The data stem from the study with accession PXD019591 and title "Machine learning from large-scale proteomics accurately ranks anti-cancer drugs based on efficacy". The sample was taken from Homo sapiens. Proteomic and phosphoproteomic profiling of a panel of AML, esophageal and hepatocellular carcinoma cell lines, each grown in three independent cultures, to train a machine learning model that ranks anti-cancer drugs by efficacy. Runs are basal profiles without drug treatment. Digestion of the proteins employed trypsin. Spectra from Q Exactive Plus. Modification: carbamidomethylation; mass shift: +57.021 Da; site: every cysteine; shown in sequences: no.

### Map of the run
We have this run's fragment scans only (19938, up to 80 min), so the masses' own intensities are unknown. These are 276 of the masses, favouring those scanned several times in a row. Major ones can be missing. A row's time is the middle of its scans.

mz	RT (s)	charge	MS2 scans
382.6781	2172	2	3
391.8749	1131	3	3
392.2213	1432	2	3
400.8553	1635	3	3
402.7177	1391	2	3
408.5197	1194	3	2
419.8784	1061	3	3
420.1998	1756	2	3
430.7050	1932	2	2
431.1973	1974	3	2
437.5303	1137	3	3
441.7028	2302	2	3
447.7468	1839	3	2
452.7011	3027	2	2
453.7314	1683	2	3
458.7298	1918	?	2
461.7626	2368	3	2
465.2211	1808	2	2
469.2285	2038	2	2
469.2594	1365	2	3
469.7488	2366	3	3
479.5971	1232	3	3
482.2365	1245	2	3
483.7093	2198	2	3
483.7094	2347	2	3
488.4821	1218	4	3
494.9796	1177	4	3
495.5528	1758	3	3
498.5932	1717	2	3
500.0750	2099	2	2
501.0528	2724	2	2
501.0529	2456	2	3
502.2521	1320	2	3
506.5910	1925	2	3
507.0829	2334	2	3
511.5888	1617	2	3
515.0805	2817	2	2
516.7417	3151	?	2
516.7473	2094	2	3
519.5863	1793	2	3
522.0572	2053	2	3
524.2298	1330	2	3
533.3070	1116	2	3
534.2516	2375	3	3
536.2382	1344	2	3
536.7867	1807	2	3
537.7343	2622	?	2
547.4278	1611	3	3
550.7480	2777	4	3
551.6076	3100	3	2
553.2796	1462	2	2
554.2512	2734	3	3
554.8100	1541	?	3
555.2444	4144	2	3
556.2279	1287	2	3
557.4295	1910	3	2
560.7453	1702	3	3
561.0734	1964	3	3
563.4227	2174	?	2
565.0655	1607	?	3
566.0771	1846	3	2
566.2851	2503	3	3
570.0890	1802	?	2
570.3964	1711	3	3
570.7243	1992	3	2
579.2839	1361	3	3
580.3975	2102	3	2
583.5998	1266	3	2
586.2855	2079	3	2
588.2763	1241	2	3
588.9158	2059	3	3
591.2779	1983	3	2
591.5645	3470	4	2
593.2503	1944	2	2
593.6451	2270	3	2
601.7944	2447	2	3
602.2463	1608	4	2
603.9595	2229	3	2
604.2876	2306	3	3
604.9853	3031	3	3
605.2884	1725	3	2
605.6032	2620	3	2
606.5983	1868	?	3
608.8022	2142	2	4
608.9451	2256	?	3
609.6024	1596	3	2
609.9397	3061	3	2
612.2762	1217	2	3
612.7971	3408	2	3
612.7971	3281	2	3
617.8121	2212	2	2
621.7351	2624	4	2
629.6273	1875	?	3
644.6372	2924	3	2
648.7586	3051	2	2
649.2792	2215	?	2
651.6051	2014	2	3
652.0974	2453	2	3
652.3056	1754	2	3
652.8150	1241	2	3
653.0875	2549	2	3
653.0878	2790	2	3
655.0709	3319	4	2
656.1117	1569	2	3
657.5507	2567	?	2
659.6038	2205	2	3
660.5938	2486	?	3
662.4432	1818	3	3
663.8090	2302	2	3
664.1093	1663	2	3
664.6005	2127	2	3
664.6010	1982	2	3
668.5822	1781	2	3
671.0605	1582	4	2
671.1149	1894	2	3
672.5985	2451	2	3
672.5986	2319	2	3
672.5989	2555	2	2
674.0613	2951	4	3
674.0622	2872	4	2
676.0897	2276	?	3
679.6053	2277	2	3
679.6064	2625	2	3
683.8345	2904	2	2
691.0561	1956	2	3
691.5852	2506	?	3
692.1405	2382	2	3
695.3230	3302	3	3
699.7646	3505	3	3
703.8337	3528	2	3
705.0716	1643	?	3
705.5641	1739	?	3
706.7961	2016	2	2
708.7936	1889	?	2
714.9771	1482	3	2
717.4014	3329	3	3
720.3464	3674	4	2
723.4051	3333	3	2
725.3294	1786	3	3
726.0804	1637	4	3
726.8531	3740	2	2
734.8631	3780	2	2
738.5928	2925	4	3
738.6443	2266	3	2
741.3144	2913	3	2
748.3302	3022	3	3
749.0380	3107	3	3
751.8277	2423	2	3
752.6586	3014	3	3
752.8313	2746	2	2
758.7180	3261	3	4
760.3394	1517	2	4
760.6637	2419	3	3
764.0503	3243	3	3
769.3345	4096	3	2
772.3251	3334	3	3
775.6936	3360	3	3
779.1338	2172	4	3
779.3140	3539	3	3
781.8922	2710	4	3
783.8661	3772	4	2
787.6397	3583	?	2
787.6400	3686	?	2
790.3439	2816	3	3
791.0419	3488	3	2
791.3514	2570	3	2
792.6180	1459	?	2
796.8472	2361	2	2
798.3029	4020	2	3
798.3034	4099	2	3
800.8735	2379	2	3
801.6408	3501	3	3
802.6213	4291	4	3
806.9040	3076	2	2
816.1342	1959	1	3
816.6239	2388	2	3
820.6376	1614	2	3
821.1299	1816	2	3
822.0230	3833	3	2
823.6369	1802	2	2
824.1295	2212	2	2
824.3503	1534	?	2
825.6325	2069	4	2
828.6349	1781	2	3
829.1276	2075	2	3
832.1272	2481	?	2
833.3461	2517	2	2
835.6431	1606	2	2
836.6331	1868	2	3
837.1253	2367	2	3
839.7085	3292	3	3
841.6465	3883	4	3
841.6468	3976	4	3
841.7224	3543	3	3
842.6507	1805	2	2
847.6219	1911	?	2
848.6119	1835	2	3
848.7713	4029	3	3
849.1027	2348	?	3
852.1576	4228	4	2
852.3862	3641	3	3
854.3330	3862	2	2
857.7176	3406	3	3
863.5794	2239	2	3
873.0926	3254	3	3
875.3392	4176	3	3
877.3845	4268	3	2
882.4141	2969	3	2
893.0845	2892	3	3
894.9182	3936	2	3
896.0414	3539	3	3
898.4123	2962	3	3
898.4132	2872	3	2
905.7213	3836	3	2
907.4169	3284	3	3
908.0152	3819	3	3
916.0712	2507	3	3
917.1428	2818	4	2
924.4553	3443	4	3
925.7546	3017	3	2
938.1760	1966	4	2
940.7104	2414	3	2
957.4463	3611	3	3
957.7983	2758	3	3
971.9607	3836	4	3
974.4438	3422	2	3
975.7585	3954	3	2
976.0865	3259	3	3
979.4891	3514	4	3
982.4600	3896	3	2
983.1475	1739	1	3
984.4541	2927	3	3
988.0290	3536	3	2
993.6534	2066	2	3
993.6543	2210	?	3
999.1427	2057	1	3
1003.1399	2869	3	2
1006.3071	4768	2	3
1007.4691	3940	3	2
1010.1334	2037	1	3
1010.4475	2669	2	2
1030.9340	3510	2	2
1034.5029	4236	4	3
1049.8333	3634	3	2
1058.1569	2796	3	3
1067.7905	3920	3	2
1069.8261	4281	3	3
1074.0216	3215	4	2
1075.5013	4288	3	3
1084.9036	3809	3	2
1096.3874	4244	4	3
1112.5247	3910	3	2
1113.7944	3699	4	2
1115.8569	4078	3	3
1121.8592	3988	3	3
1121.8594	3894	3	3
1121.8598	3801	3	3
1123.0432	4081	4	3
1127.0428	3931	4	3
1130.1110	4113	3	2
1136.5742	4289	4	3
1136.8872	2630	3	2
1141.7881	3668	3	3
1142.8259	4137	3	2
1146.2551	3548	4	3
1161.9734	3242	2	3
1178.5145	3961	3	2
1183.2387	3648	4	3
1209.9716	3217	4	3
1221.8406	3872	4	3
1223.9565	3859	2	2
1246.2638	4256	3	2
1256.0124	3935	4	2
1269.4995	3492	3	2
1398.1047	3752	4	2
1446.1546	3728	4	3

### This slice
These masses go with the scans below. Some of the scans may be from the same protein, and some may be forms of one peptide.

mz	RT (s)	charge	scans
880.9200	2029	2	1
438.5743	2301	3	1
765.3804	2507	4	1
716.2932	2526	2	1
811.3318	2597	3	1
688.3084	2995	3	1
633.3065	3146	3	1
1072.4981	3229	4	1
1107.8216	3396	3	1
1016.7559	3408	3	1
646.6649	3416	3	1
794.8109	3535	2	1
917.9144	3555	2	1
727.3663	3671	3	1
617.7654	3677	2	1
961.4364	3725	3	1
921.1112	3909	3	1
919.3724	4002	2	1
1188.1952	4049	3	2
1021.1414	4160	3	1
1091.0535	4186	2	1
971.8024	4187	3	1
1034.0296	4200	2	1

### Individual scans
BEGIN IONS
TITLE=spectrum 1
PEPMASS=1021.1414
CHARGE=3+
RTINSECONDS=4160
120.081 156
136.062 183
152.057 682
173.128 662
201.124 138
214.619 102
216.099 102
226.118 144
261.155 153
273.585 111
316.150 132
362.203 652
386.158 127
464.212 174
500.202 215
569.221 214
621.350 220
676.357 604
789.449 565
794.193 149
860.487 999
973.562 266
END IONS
Top candidate: SIDSDSLGMECIISGSAS(ph)PTLAINTVTNK, uncertain, 60% / SIDSDSLGMECIISGS(ph)ASPTLAINTVTNK, outside chance, 10% / SIDSDSLGMECIIS(ph)GSASPTLAINTVTNK, outside chance, 10%
Protein: Forkhead box protein J3 (FOXJ3, Q9UPW0), if the peptide is right
Marked peaks, taking the likeliest candidate: 173.128 is a2+; 201.124 is b2+; 216.099 is NT internal; 261.155 is y2+; 316.150 is b3+; 362.203 is y3+; 500.202 is b5-H2O+; 676.357 is y6+; 789.449 is y7+; 860.487 is y8+; 973.562 is y9+

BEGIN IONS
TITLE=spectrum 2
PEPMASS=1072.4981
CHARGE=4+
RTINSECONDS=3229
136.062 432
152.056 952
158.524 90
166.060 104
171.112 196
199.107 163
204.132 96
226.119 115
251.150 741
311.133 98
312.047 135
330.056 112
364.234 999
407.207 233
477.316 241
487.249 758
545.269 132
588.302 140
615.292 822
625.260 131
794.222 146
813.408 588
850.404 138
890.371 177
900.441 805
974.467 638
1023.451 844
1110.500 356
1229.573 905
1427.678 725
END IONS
Top candidate: not identified

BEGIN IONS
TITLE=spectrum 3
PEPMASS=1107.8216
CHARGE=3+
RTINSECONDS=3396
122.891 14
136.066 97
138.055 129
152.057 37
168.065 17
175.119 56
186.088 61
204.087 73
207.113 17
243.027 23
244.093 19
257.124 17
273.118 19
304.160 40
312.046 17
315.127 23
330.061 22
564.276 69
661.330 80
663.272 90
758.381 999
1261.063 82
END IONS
Top candidate: AYDGAGQPSAAYLSMSQGAVANANST(ph)PPPYER, outside chance, 25% / AYDGAGQPSAAYLSMSQGAVANANS(ph)TPPPYER, outside chance, 15% / AYDGAGQPS(ph)AAYLSMSQGAVANANSTPPPYER, outside chance, 5%
Protein: RNA-binding protein 14 (RBM14, Q96PK6), if the peptide is right
Marked peaks, taking the likeliest candidate: 175.119 is y1+; 186.088 is GQ internal; 207.113 is a2+; 244.093 is DGA internal; 257.124 is AGQ internal; 273.118 is SQG internal; 304.160 is y2+; 564.276 is y4+; 661.330 is y5+; 663.272 is b7+; 758.381 is y6+

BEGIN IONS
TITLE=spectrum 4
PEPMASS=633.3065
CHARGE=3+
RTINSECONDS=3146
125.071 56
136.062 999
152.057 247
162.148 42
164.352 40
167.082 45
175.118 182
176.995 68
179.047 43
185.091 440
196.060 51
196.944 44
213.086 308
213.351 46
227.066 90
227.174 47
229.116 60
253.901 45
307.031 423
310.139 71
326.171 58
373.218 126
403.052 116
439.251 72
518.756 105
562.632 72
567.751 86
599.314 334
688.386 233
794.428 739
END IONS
Top candidate: DPPDLLIPDRS(ph)PEPTR, probable, 90%
Protein: Peptidyl-prolyl cis-trans isomerase-like 4 (PPIL4, Q8WUA2)
Marked peaks: 175.118 is y1+; 185.091 is a2+; 213.086 is b2+; 227.174 is LL internal; 229.116 is DL internal; 310.139 is b3+; 326.171 is PDL internal; 373.218 is y3+; 439.251 is PDLL internal; 518.756 is y9-H3PO4++; 567.751 is y9++; 599.314 is y5+; 688.386 is y12-H3PO4++; 794.428 is y14-H3PO4++

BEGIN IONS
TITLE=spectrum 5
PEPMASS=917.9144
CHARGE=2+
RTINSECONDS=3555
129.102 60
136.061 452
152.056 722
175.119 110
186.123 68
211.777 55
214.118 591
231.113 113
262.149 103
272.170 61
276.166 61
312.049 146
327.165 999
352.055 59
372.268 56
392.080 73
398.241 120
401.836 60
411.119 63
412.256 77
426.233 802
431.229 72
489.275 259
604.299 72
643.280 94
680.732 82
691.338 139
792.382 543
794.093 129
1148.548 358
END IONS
Top candidate: (ac)-AVNVYST(ph)SVTSDNLSR, outside chance, 35% / (ac)-AVNVYS(ph)TSVTSDNLSR, outside chance, 30% / (ac)-AVNVYSTS(ph)VTSDNLSR, outside chance, 30%
Protein: Microtubule-associated protein RP/EB family member 1 (MAPRE1, Q15691)
Marked peaks, taking the likeliest candidate: 175.119 is y1+; 186.123 is VN-CO internal; 214.118 is VN internal; 262.149 is y2+; 327.165 is b3+; 398.241 is a4+; 426.233 is b4+; 489.275 is y4+; 604.299 is y5+; 691.338 is y6+; 792.382 is y7+; 1148.548 is y11-H3PO4+

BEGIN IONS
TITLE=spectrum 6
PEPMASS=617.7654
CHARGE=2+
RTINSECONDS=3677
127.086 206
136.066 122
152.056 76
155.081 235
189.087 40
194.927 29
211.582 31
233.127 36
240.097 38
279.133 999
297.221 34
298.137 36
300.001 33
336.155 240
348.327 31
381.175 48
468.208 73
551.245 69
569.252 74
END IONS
Top candidate: TSS(ph)LDTITGPY, outside chance, 20% / TSSLDT(ph)ITGPY, outside chance, 15%
Protein: Glucocorticoid-induced transcript 1 protein (GLCCI1, Q86VQ1), if the peptide is right
Marked peaks, taking the likeliest candidate: 127.086 is GP-CO internal; 155.081 is GP internal; 189.087 is b2+; 279.133 is y2+; 336.155 is y3+

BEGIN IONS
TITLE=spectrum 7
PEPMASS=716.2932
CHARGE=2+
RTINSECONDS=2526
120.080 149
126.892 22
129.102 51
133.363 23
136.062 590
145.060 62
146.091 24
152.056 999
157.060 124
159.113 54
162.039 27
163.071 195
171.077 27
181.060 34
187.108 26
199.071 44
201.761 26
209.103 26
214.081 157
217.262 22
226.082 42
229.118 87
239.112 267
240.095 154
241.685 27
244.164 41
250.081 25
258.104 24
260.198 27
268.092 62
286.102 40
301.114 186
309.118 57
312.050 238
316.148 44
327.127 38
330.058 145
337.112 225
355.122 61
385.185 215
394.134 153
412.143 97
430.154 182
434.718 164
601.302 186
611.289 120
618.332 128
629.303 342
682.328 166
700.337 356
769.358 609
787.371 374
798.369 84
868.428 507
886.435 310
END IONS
Top candidate: HTFSGVASVES(ph)SSG, uncertain, 60% / HTFSGVASVESS(ph)SG, outside chance, 10% / HTFSGVASVESSS(ph)G, outside chance, 10%
Protein: Alpha-2-HS-glycoprotein (AHSG, P12763, Bos taurus), a common contaminant
Marked peaks, taking the likeliest candidate: 120.080 is imm. F; 145.060 is y2-H2O+; 159.113 is SV-CO internal; 163.071 is y2+; 187.108 is SV internal; 229.118 is VE internal; 239.112 is b2+; 316.148 is SVE internal; 385.185 is b8-H2O++; 434.718 is b9-H2O++; 601.302 is a6+; 611.289 is b6-H2O+; 629.303 is b6+; 682.328 is b7-H2O+; 700.337 is b7+; 769.358 is b8-H2O+; 787.371 is b8+; 868.428 is b9-H2O+; 886.435 is b9+

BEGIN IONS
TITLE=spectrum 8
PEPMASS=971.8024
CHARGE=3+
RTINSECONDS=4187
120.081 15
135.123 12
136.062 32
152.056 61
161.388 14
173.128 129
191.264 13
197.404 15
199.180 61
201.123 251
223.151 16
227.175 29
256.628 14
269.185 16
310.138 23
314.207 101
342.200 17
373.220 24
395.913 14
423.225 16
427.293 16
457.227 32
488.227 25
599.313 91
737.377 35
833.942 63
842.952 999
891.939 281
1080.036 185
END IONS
Top candidate: TVILDDPFDDPPDLLIPDRS(ph)PEPTR, probable, 90%
Protein: Peptidyl-prolyl cis-trans isomerase-like 4 (PPIL4, Q8WUA2)
Marked peaks: 120.081 is imm. F; 173.128 is a2+; 199.180 is IL-CO internal; 201.123 is b2+; 227.175 is IL internal; 310.138 is DPP internal; 314.207 is b3+; 342.200 is ILD internal; 373.220 is y3+; 423.225 is PPDL internal; 427.293 is b4+; 457.227 is ILDD internal; 599.313 is y5+; 737.377 is y12++; 842.952 is y15-H3PO4++; 891.939 is y15++; 1080.036 is y19-H3PO4++

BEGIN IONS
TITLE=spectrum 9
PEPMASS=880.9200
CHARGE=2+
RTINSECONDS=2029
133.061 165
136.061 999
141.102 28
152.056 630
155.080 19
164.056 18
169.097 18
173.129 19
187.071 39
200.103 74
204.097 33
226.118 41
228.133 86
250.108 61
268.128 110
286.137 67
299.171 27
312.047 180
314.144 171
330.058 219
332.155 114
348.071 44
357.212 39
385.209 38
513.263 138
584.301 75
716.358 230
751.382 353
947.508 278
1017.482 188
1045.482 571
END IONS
Top candidate: APQAGSRT(ph)PVPSTVQAN, favoured, 65% / APQAGS(ph)RTPVPSTVQAN, outside chance, 25%
Protein: Cdc42 effector protein 1 (CDC42EP1, Q00587)
Marked peaks, taking the likeliest candidate: 133.061 is y1+; 141.102 is a2+; 169.097 is b2+; 187.071 is y2-NH3+; 204.097 is y2+; 268.128 is PST-H2O internal; 286.137 is PST internal; 299.171 is VQA internal; 314.144 is y3-H2O+; 332.155 is y3+; 385.209 is VPST internal; 513.263 is PSTVQ internal; 584.301 is PSTVQA internal; 716.358 is y7+; 751.382 is b8-H3PO4+; 947.508 is b10-H3PO4+; 1017.482 is a10+; 1045.482 is b10+

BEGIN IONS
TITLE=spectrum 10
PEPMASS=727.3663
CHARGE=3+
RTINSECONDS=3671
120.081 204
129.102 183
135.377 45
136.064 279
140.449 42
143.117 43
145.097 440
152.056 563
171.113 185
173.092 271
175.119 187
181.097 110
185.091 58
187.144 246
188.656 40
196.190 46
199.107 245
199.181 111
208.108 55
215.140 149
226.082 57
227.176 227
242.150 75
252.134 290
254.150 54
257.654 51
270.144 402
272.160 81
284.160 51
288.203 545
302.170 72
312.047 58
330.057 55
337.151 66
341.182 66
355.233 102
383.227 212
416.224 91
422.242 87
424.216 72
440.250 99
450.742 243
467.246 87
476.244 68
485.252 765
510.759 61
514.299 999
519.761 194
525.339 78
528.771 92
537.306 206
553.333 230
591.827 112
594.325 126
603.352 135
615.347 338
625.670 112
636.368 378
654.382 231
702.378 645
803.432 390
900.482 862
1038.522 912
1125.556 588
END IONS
Top candidate: TAPTALGITLSSS(ph)PTSTPELR, favoured, 65% / TAPTALGITLS(ph)SSPTSTPELR, outside chance, 15% / TAPTALGITLSS(ph)SPTSTPELR, outside chance, 10%
Protein: Multiple PDZ domain protein (MPDZ, O75970)
Marked peaks, taking the likeliest candidate: 143.117 is LG-CO internal; 145.097 is a2+; 171.113 is LG internal; 173.092 is b2+; 175.119 is y1+; 181.097 is PT-H2O internal; 187.144 is IT-CO internal; 199.107 is PT internal; 215.140 is IT internal; 242.150 is a3+; 252.134 is b3-H2O+; 254.150 is GIT-H2O internal; 257.654 is y4++; 270.144 is b3+; 272.160 is GIT internal; 284.160 is TLS-H2O internal; 288.203 is y2+; 302.170 is TLS internal; 341.182 is APTA internal; 355.233 is ALGI internal; 383.227 is PTAL internal; 424.216 is b5-H2O+; 440.250 is PTALG internal; 450.742 is y8++; 485.252 is y9-H3PO4++; 514.299 is y4+; 528.771 is y10-H3PO4++; 537.306 is b6-H2O+; 553.333 is PTALGI internal; 594.325 is b7-H2O+; 615.347 is y5+; 702.378 is y6+; 803.432 is y7+; 900.482 is y8+

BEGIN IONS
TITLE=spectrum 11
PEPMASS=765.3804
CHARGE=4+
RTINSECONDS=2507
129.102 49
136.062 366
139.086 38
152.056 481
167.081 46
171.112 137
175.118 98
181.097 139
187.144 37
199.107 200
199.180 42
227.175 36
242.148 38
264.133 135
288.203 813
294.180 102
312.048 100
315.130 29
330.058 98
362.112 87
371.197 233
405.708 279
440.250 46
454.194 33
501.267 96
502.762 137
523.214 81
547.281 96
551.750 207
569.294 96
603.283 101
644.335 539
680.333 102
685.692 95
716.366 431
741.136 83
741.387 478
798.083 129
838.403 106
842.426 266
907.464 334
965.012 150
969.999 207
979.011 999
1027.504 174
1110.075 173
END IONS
Top candidate: PTLQEGPGLQQKPRPEAEPPS(ph)PPSGDLR, probable, 90%
Protein: TBC1 domain family member 22A (TBC1D22A, Q8WUA7)
Marked peaks: 171.112 is a2+; 175.118 is y1+; 181.097 is b2-H2O+; 199.107 is b2+; 242.148 is LQ internal; 288.203 is y2+; 294.180 is b3-H2O+; 315.130 is QEG internal; 362.112 is PPS(ph) internal; 371.197 is y7++; 405.708 is y8-H3PO4++; 440.250 is b4+; 454.194 is PPSGD internal; 502.762 is y10-H3PO4++; 547.281 is y5+; 551.750 is y10++; 569.294 is b5+; 644.335 is y6+; 680.333 is PRPEAE internal; 741.387 is y7+; 842.426 is y16-H3PO4++; 907.464 is y9-H3PO4+; 969.999 is b18-H2O++; 979.011 is b18++

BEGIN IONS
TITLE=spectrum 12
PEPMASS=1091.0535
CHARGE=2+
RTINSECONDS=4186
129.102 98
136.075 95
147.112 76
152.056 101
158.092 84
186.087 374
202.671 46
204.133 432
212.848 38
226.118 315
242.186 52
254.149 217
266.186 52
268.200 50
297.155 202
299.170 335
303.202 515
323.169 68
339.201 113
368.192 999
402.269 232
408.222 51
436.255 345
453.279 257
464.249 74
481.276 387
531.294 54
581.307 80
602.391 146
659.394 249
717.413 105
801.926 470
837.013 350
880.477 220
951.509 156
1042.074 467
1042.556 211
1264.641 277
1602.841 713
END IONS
Top candidate: NAIS(ph)LPQLNQAAYDSLVVGK, secure, 99%
Protein: Cdc42 effector protein 1 (CDC42EP1, Q00587)
Marked peaks: 129.102 is y1-H2O+; 136.075 is imm. Y; 147.112 is y1+; 158.092 is a2+; 186.087 is b2+; 204.133 is y2+; 226.118 is PQ internal; 299.170 is b3+; 303.202 is y3+; 339.201 is LPQ internal; 368.192 is b4-H3PO4+; 402.269 is y4+; 481.276 is b5-H3PO4+; 602.391 is y6+; 717.413 is y7+; 801.926 is y15++; 880.477 is y8+; 951.509 is y9+; 1264.641 is y12+; 1602.841 is y15+

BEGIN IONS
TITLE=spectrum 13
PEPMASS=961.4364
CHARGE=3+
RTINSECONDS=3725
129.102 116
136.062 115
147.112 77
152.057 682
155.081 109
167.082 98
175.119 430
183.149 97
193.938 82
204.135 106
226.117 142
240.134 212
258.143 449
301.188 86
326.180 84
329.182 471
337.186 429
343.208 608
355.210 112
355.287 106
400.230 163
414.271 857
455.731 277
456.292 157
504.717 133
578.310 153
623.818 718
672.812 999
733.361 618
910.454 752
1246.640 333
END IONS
Top candidate: ASVAVSSFEHAGPSLPGLS(ph)PGACS(ph)LPAR, probable, 85%
Protein: Rho guanine nucleotide exchange factor 40 (ARHGEF40, Q8TER5)
Marked peaks: 155.081 is GP internal; 175.119 is y1+; 226.117 is AGP internal; 240.134 is b3-H2O+; 258.143 is b3+; 301.188 is a4+; 326.180 is y3-NH3+; 329.182 is b4+; 343.208 is y3+; 455.731 is y9-H3PO4++; 456.292 is y4+; 504.717 is y9++; 672.812 is y13-H3PO4++; 910.454 is y9-H3PO4+

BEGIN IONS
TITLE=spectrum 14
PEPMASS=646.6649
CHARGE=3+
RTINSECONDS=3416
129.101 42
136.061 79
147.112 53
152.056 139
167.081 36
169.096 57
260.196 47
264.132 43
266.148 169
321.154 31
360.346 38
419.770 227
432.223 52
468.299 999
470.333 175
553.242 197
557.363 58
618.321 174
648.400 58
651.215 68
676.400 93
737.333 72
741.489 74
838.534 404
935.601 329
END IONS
Top candidate: M(ox)AS(ph)PPAPSPAPPAISPIIK, probable, 85% / M(ox)ASPPAPS(ph)PAPPAISPIIK, outside chance, 10%
Protein: Cdc42 effector protein 1 (CDC42EP1, Q00587)
Marked peaks, taking the likeliest candidate: 129.101 is y1-H2O+; 147.112 is y1+; 169.096 is PA internal; 260.196 is y2+; 266.148 is PPA internal; 419.770 is y8++; 468.299 is y9++; 470.333 is y4+; 553.242 is b6-H3PO4+; 557.363 is y5+; 651.215 is b6+; 737.333 is b8-H3PO4+; 741.489 is y7+; 838.534 is y8+; 935.601 is y9+

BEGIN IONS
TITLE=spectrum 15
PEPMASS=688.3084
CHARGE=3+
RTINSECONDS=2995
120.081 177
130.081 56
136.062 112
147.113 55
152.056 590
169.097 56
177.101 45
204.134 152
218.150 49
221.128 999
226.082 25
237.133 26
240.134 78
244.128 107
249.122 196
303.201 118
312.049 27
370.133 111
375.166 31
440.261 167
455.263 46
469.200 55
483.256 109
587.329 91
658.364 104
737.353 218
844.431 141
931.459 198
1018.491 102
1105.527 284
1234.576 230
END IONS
Top candidate: TFSGVAS(ph)VESSSGEAFHVGK, probable, 85% / TFS(ph)GVASVESSSGEAFHVGK, outside chance, 15%
Protein: Alpha-2-HS-glycoprotein (AHSG, P12763, Bos taurus), a common contaminant
Marked peaks, taking the likeliest candidate: 120.081 is imm. F; 147.113 is y1+; 204.134 is y2+; 221.128 is a2+; 237.133 is HV internal; 244.128 is SGV internal; 249.122 is b2+; 303.201 is y3+; 375.166 is b4-H2O+; 440.261 is y4+; 587.329 is y5+; 658.364 is y6+; 737.353 is y15-H3PO4++; 844.431 is y8+; 931.459 is y9+; 1018.491 is y10+; 1105.527 is y11+; 1234.576 is y12+

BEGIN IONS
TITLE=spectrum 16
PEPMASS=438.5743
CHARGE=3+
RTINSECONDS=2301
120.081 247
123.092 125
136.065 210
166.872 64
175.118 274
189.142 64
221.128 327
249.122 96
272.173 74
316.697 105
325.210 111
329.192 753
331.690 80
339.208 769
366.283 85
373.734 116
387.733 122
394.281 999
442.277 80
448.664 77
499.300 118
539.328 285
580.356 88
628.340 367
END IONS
Top candidate: LLRQS(ph)PPLPGR, probable, 90%
Marked peaks: 175.118 is y1+; 329.192 is y3+; 339.208 is b6-H3PO4++; 387.733 is b7-H3PO4++; 442.277 is y4+; 539.328 is y5+; 580.356 is b5-H3PO4+

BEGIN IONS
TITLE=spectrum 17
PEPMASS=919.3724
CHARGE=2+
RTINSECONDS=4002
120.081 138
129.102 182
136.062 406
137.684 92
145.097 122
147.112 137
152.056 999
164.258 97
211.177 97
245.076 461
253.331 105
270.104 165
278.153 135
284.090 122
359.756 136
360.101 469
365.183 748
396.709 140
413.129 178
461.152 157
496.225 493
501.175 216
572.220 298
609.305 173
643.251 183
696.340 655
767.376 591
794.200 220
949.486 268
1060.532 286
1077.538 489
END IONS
Top candidate: ATDEDMQS(ph)LASLMSMK, secure, 99%
Protein: EH domain-binding protein 1 (EHBP1, Q8NDI1)
Marked peaks: 129.102 is y1-H2O+; 145.097 is a2+; 147.112 is y1+; 245.076 is DE internal; 270.104 is b3-H2O+; 278.153 is y2+; 360.101 is DED internal; 365.183 is y3+; 461.152 is TDED internal; 496.225 is y4+; 609.305 is y5+; 696.340 is y6+; 767.376 is y7+; 949.486 is y9-H3PO4+; 1077.538 is y10-H3PO4+

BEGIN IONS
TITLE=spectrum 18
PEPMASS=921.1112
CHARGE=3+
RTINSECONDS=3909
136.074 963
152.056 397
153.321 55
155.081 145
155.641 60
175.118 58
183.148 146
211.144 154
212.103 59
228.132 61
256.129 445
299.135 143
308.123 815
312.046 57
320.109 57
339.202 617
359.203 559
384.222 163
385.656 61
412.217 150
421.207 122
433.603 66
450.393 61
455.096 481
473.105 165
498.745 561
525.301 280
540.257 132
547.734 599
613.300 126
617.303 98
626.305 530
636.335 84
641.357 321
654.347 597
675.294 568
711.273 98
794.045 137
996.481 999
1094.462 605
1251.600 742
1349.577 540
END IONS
Top candidate: SGYIPSNILEPLQPGTPGTQGQS(ph)PSR, probable, 90%
Protein: Epidermal growth factor receptor kinase substrate 8-like protein 3 (EPS8L3, Q8TE67)
Marked peaks: 136.074 is imm. Y; 155.081 is PG internal; 175.118 is y1+; 183.148 is IP-CO internal; 211.144 is IP internal; 228.132 is NI internal; 256.129 is PGT internal; 299.135 is PSN internal; 308.123 is b3+; 339.202 is PLQ internal; 359.203 is y3+; 412.217 is IPSN internal; 421.207 is b4+; 498.745 is y10-H3PO4++; 525.301 is PSNIL internal; 547.734 is y10++; 613.300 is y6-H3PO4+; 626.305 is y13-H3PO4++; 654.347 is PSNILE internal; 675.294 is y13++; 711.273 is y6+; 996.481 is y10-H3PO4+; 1094.462 is y10+; 1251.600 is y13-H3PO4+; 1349.577 is y13+

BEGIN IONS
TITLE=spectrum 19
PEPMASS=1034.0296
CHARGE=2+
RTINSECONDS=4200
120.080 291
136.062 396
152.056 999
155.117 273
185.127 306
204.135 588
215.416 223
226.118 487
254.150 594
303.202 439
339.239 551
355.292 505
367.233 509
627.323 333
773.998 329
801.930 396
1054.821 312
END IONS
Top candidate: AISLPQLNQAAYDS(ph)LVVGK, outside chance, 30% / AIS(ph)LPQLNQAAYDSLVVGK, outside chance, 25%
Protein: Cdc42 effector protein 1 (CDC42EP1, Q00587), if the peptide is right
Marked peaks, taking the likeliest candidate: 185.127 is b2+; 204.135 is y2+; 254.150 is b3-H2O+; 303.202 is y3+; 367.233 is b4-H2O+

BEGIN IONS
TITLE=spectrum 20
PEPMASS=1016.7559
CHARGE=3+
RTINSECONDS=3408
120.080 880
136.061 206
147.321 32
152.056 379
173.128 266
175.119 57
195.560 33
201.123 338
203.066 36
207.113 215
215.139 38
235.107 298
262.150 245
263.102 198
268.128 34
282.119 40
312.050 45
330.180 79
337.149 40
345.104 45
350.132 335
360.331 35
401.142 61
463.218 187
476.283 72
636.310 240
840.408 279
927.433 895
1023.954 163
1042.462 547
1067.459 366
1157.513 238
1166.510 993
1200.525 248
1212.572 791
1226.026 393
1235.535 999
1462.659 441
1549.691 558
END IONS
Top candidate: LSFDSS(ph)PTSSTDGHSSYGLDSGFCTISR, probable, 90% / LSFDS(ph)SPTSSTDGHSSYGLDSGFCTISR, outside chance, 10%
Protein: Cdc42 effector protein 1 (CDC42EP1, Q00587)
Marked peaks, taking the likeliest candidate: 120.080 is imm. F; 173.128 is a2+; 175.119 is y1+; 201.123 is b2+; 203.066 is DS internal; 207.113 is SF-CO internal; 215.139 is TI internal; 235.107 is SF internal; 262.150 is y2+; 263.102 is FD internal; 282.119 is GHS internal; 330.180 is b3-H2O+; 350.132 is SFD internal; 463.218 is b4+; 476.283 is y4+; 636.310 is y5+; 840.408 is y7+; 927.433 is y8+; 1042.462 is y9+; 1067.459 is y20++; 1157.513 is y22-H2O++; 1166.510 is y22++; 1212.572 is y11+; 1462.659 is y13+; 1549.691 is y14+

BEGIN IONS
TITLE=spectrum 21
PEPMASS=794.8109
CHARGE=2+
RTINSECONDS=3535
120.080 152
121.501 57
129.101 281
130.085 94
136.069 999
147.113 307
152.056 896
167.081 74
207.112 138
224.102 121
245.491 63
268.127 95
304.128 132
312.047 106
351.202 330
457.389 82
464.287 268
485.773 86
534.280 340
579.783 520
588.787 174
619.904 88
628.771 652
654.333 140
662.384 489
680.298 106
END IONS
Top candidate: AYS(ph)PTCS(ph)PTLGFK, probable, 85% / AYS(ph)PT(ph)CSPTLGFK, outside chance, 10%
Protein: Transcription factor Gibbin (AHDC1, Q5TGY3)
Marked peaks, taking the likeliest candidate: 120.080 is imm. F; 129.101 is y1-H2O+; 130.085 is y1-NH3+; 147.113 is y1+; 207.112 is a2+; 304.128 is b3-H3PO4+; 351.202 is y3+; 464.287 is y4+; 628.771 is y11-H3PO4++; 662.384 is y6+

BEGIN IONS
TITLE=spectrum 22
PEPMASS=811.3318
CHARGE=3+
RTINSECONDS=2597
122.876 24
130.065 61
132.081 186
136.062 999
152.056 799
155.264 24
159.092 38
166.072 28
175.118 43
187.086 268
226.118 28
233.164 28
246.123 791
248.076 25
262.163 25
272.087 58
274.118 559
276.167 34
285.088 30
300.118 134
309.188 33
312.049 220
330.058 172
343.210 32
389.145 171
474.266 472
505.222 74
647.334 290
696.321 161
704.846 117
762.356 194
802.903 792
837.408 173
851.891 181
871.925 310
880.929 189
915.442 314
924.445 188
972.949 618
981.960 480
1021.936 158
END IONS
Top candidate: SWDSSS(ph)PVDRPEPEAAS(ph)PTTR, uncertain, 45% / SWDS(ph)SSPVDRPEPEAAS(ph)PTTR, outside chance, 35% / SWDSS(ph)SPVDRPEPEAAS(ph)PTTR, outside chance, 10%
Protein: Zinc finger C3HC-type protein 1 (ZC3HC1, Q86WB0)
Marked peaks, taking the likeliest candidate: 159.092 is imm. W; 175.118 is y1+; 246.123 is a2+; 274.118 is b2+; 276.167 is y2+; 389.145 is b3+; 474.266 is y4+; 505.222 is y9++; 647.334 is y12-H3PO4++; 696.321 is y12++; 704.846 is y13-H3PO4++; 802.903 is y15-H3PO4++; 851.891 is y15++

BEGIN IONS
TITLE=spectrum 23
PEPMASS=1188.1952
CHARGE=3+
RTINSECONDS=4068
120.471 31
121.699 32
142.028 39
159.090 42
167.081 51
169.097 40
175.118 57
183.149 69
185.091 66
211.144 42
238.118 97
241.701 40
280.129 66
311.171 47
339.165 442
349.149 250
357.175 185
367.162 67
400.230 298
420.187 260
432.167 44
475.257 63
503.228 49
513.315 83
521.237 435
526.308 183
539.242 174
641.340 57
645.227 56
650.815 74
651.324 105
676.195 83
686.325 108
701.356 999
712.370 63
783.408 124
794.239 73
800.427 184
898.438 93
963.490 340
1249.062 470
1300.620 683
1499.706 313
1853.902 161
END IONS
Top candidate: (ac)-S(ph)APSATPIFAPGENCSPAWGAAPAAYDAADTHLR, outside chance, 30% / (ac)-SAPSATPIFAPGENCS(ph)PAWGAAPAAYDAADTHLR, outside chance, 30% / (ac)-SAPSAT(ph)PIFAPGENCSPAWGAAPAAYDAADTHLR, outside chance, 20% / (ac)-SAPS(ph)ATPIFAPGENCSPAWGAAPAAYDAADTHLR, outside chance, 10%
Protein: Guanidinoacetate N-methyltransferase (GAMT, Q14353)
Marked peaks, taking the likeliest candidate: 159.090 is imm. W; 175.118 is y1+; 280.129 is b3-H3PO4+; 311.171 is AAPA internal; 357.175 is PSAT internal; 367.162 is b4-H3PO4+; 526.308 is y4+; 539.242 is b6-H3PO4+; 641.340 is y5+; 645.227 is PGENCS internal; 650.815 is y12++; 686.325 is y13++; 712.370 is y6+; 783.408 is y7+; 898.438 is y8+; 1300.620 is y12+; 1499.706 is y15+; 1853.902 is y18+

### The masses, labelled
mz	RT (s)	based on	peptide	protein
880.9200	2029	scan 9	APQAGSRT(ph)PVPSTVQAN (site uncertain)	CDC42EP1
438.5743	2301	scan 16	LLRQS(ph)PPLPGR	-
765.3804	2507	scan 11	PTLQEGPGLQQKPRPEAEPPS(ph)PPSGDLR	TBC1D22A
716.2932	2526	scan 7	HTFSGVASVES(ph)SSG (site uncertain)	AHSG of Bos taurus, a contaminant
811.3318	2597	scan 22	SWDSSS(ph)PVDRPEPEAAS(ph)PTTR (site uncertain)	ZC3HC1
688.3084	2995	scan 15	TFSGVAS(ph)VESSSGEAFHVGK (site uncertain)	AHSG of Bos taurus, a contaminant
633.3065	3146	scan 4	DPPDLLIPDRS(ph)PEPTR	PPIL4
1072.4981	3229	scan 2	unassigned	-
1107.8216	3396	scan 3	AYDGAGQPSAAYLSMSQGAVANANST(ph)PPPYER (only a guess)	RBM14, if the peptide is right
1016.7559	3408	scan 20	LSFDSS(ph)PTSSTDGHSSYGLDSGFCTISR (site uncertain)	CDC42EP1
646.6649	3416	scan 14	M(ox)AS(ph)PPAPSPAPPAISPIIK (site uncertain)	CDC42EP1
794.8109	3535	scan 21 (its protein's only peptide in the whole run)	AYS(ph)PTCS(ph)PTLGFK (site uncertain)	AHDC1 (rests on one peptide)
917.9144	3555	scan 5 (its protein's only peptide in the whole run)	(ac)-AVNVYST(ph)SVTSDNLSR (site uncertain)	MAPRE1 (rests on one peptide)
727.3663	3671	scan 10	TAPTALGITLSSS(ph)PTSTPELR (site uncertain)	MPDZ
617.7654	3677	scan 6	TSS(ph)LDTITGPY (only a guess)	GLCCI1, if the peptide is right
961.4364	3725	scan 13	ASVAVSSFEHAGPSLPGLS(ph)PGACS(ph)LPAR	ARHGEF40
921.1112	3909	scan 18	SGYIPSNILEPLQPGTPGTQGQS(ph)PSR	EPS8L3
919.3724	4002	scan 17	ATDEDMQS(ph)LASLMSMK	EHBP1
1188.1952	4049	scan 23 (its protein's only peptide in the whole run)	(ac)-S(ph)APSATPIFAPGENCSPAWGAAPAAYDAADTHLR (site uncertain)	GAMT (rests on one peptide)
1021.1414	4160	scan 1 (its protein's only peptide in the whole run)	SIDSDSLGMECIISGSAS(ph)PTLAINTVTNK (uncertain)	FOXJ3, if the peptide is right (rests on one peptide)
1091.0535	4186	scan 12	NAIS(ph)LPQLNQAAYDSLVVGK	CDC42EP1
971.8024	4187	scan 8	TVILDDPFDDPPDLLIPDRS(ph)PEPTR	PPIL4
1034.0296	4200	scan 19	AISLPQLNQAAYDS(ph)LVVGK (only a guess)	CDC42EP1, if the peptide is right

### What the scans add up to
- Scans 4 and 8: 2 peptides of Peptidyl-prolyl cis-trans isomerase-like 4 (PPIL4, Q8WUA2). These scans cover residues 159-183 of its 492 residues.
- Scans 7 and 15: 2 peptides of Alpha-2-HS-glycoprotein (AHSG, P12763, Bos taurus), a common contaminant. These scans cover residues 313-333 of its 359 residues.
- Scans 9, 12, 14 and 20: 4 peptides of Cdc42 effector protein 1 (CDC42EP1, Q00587). These scans cover residues 99-165 and 360-376 of its 391 residues. Scan 19 may belong here too.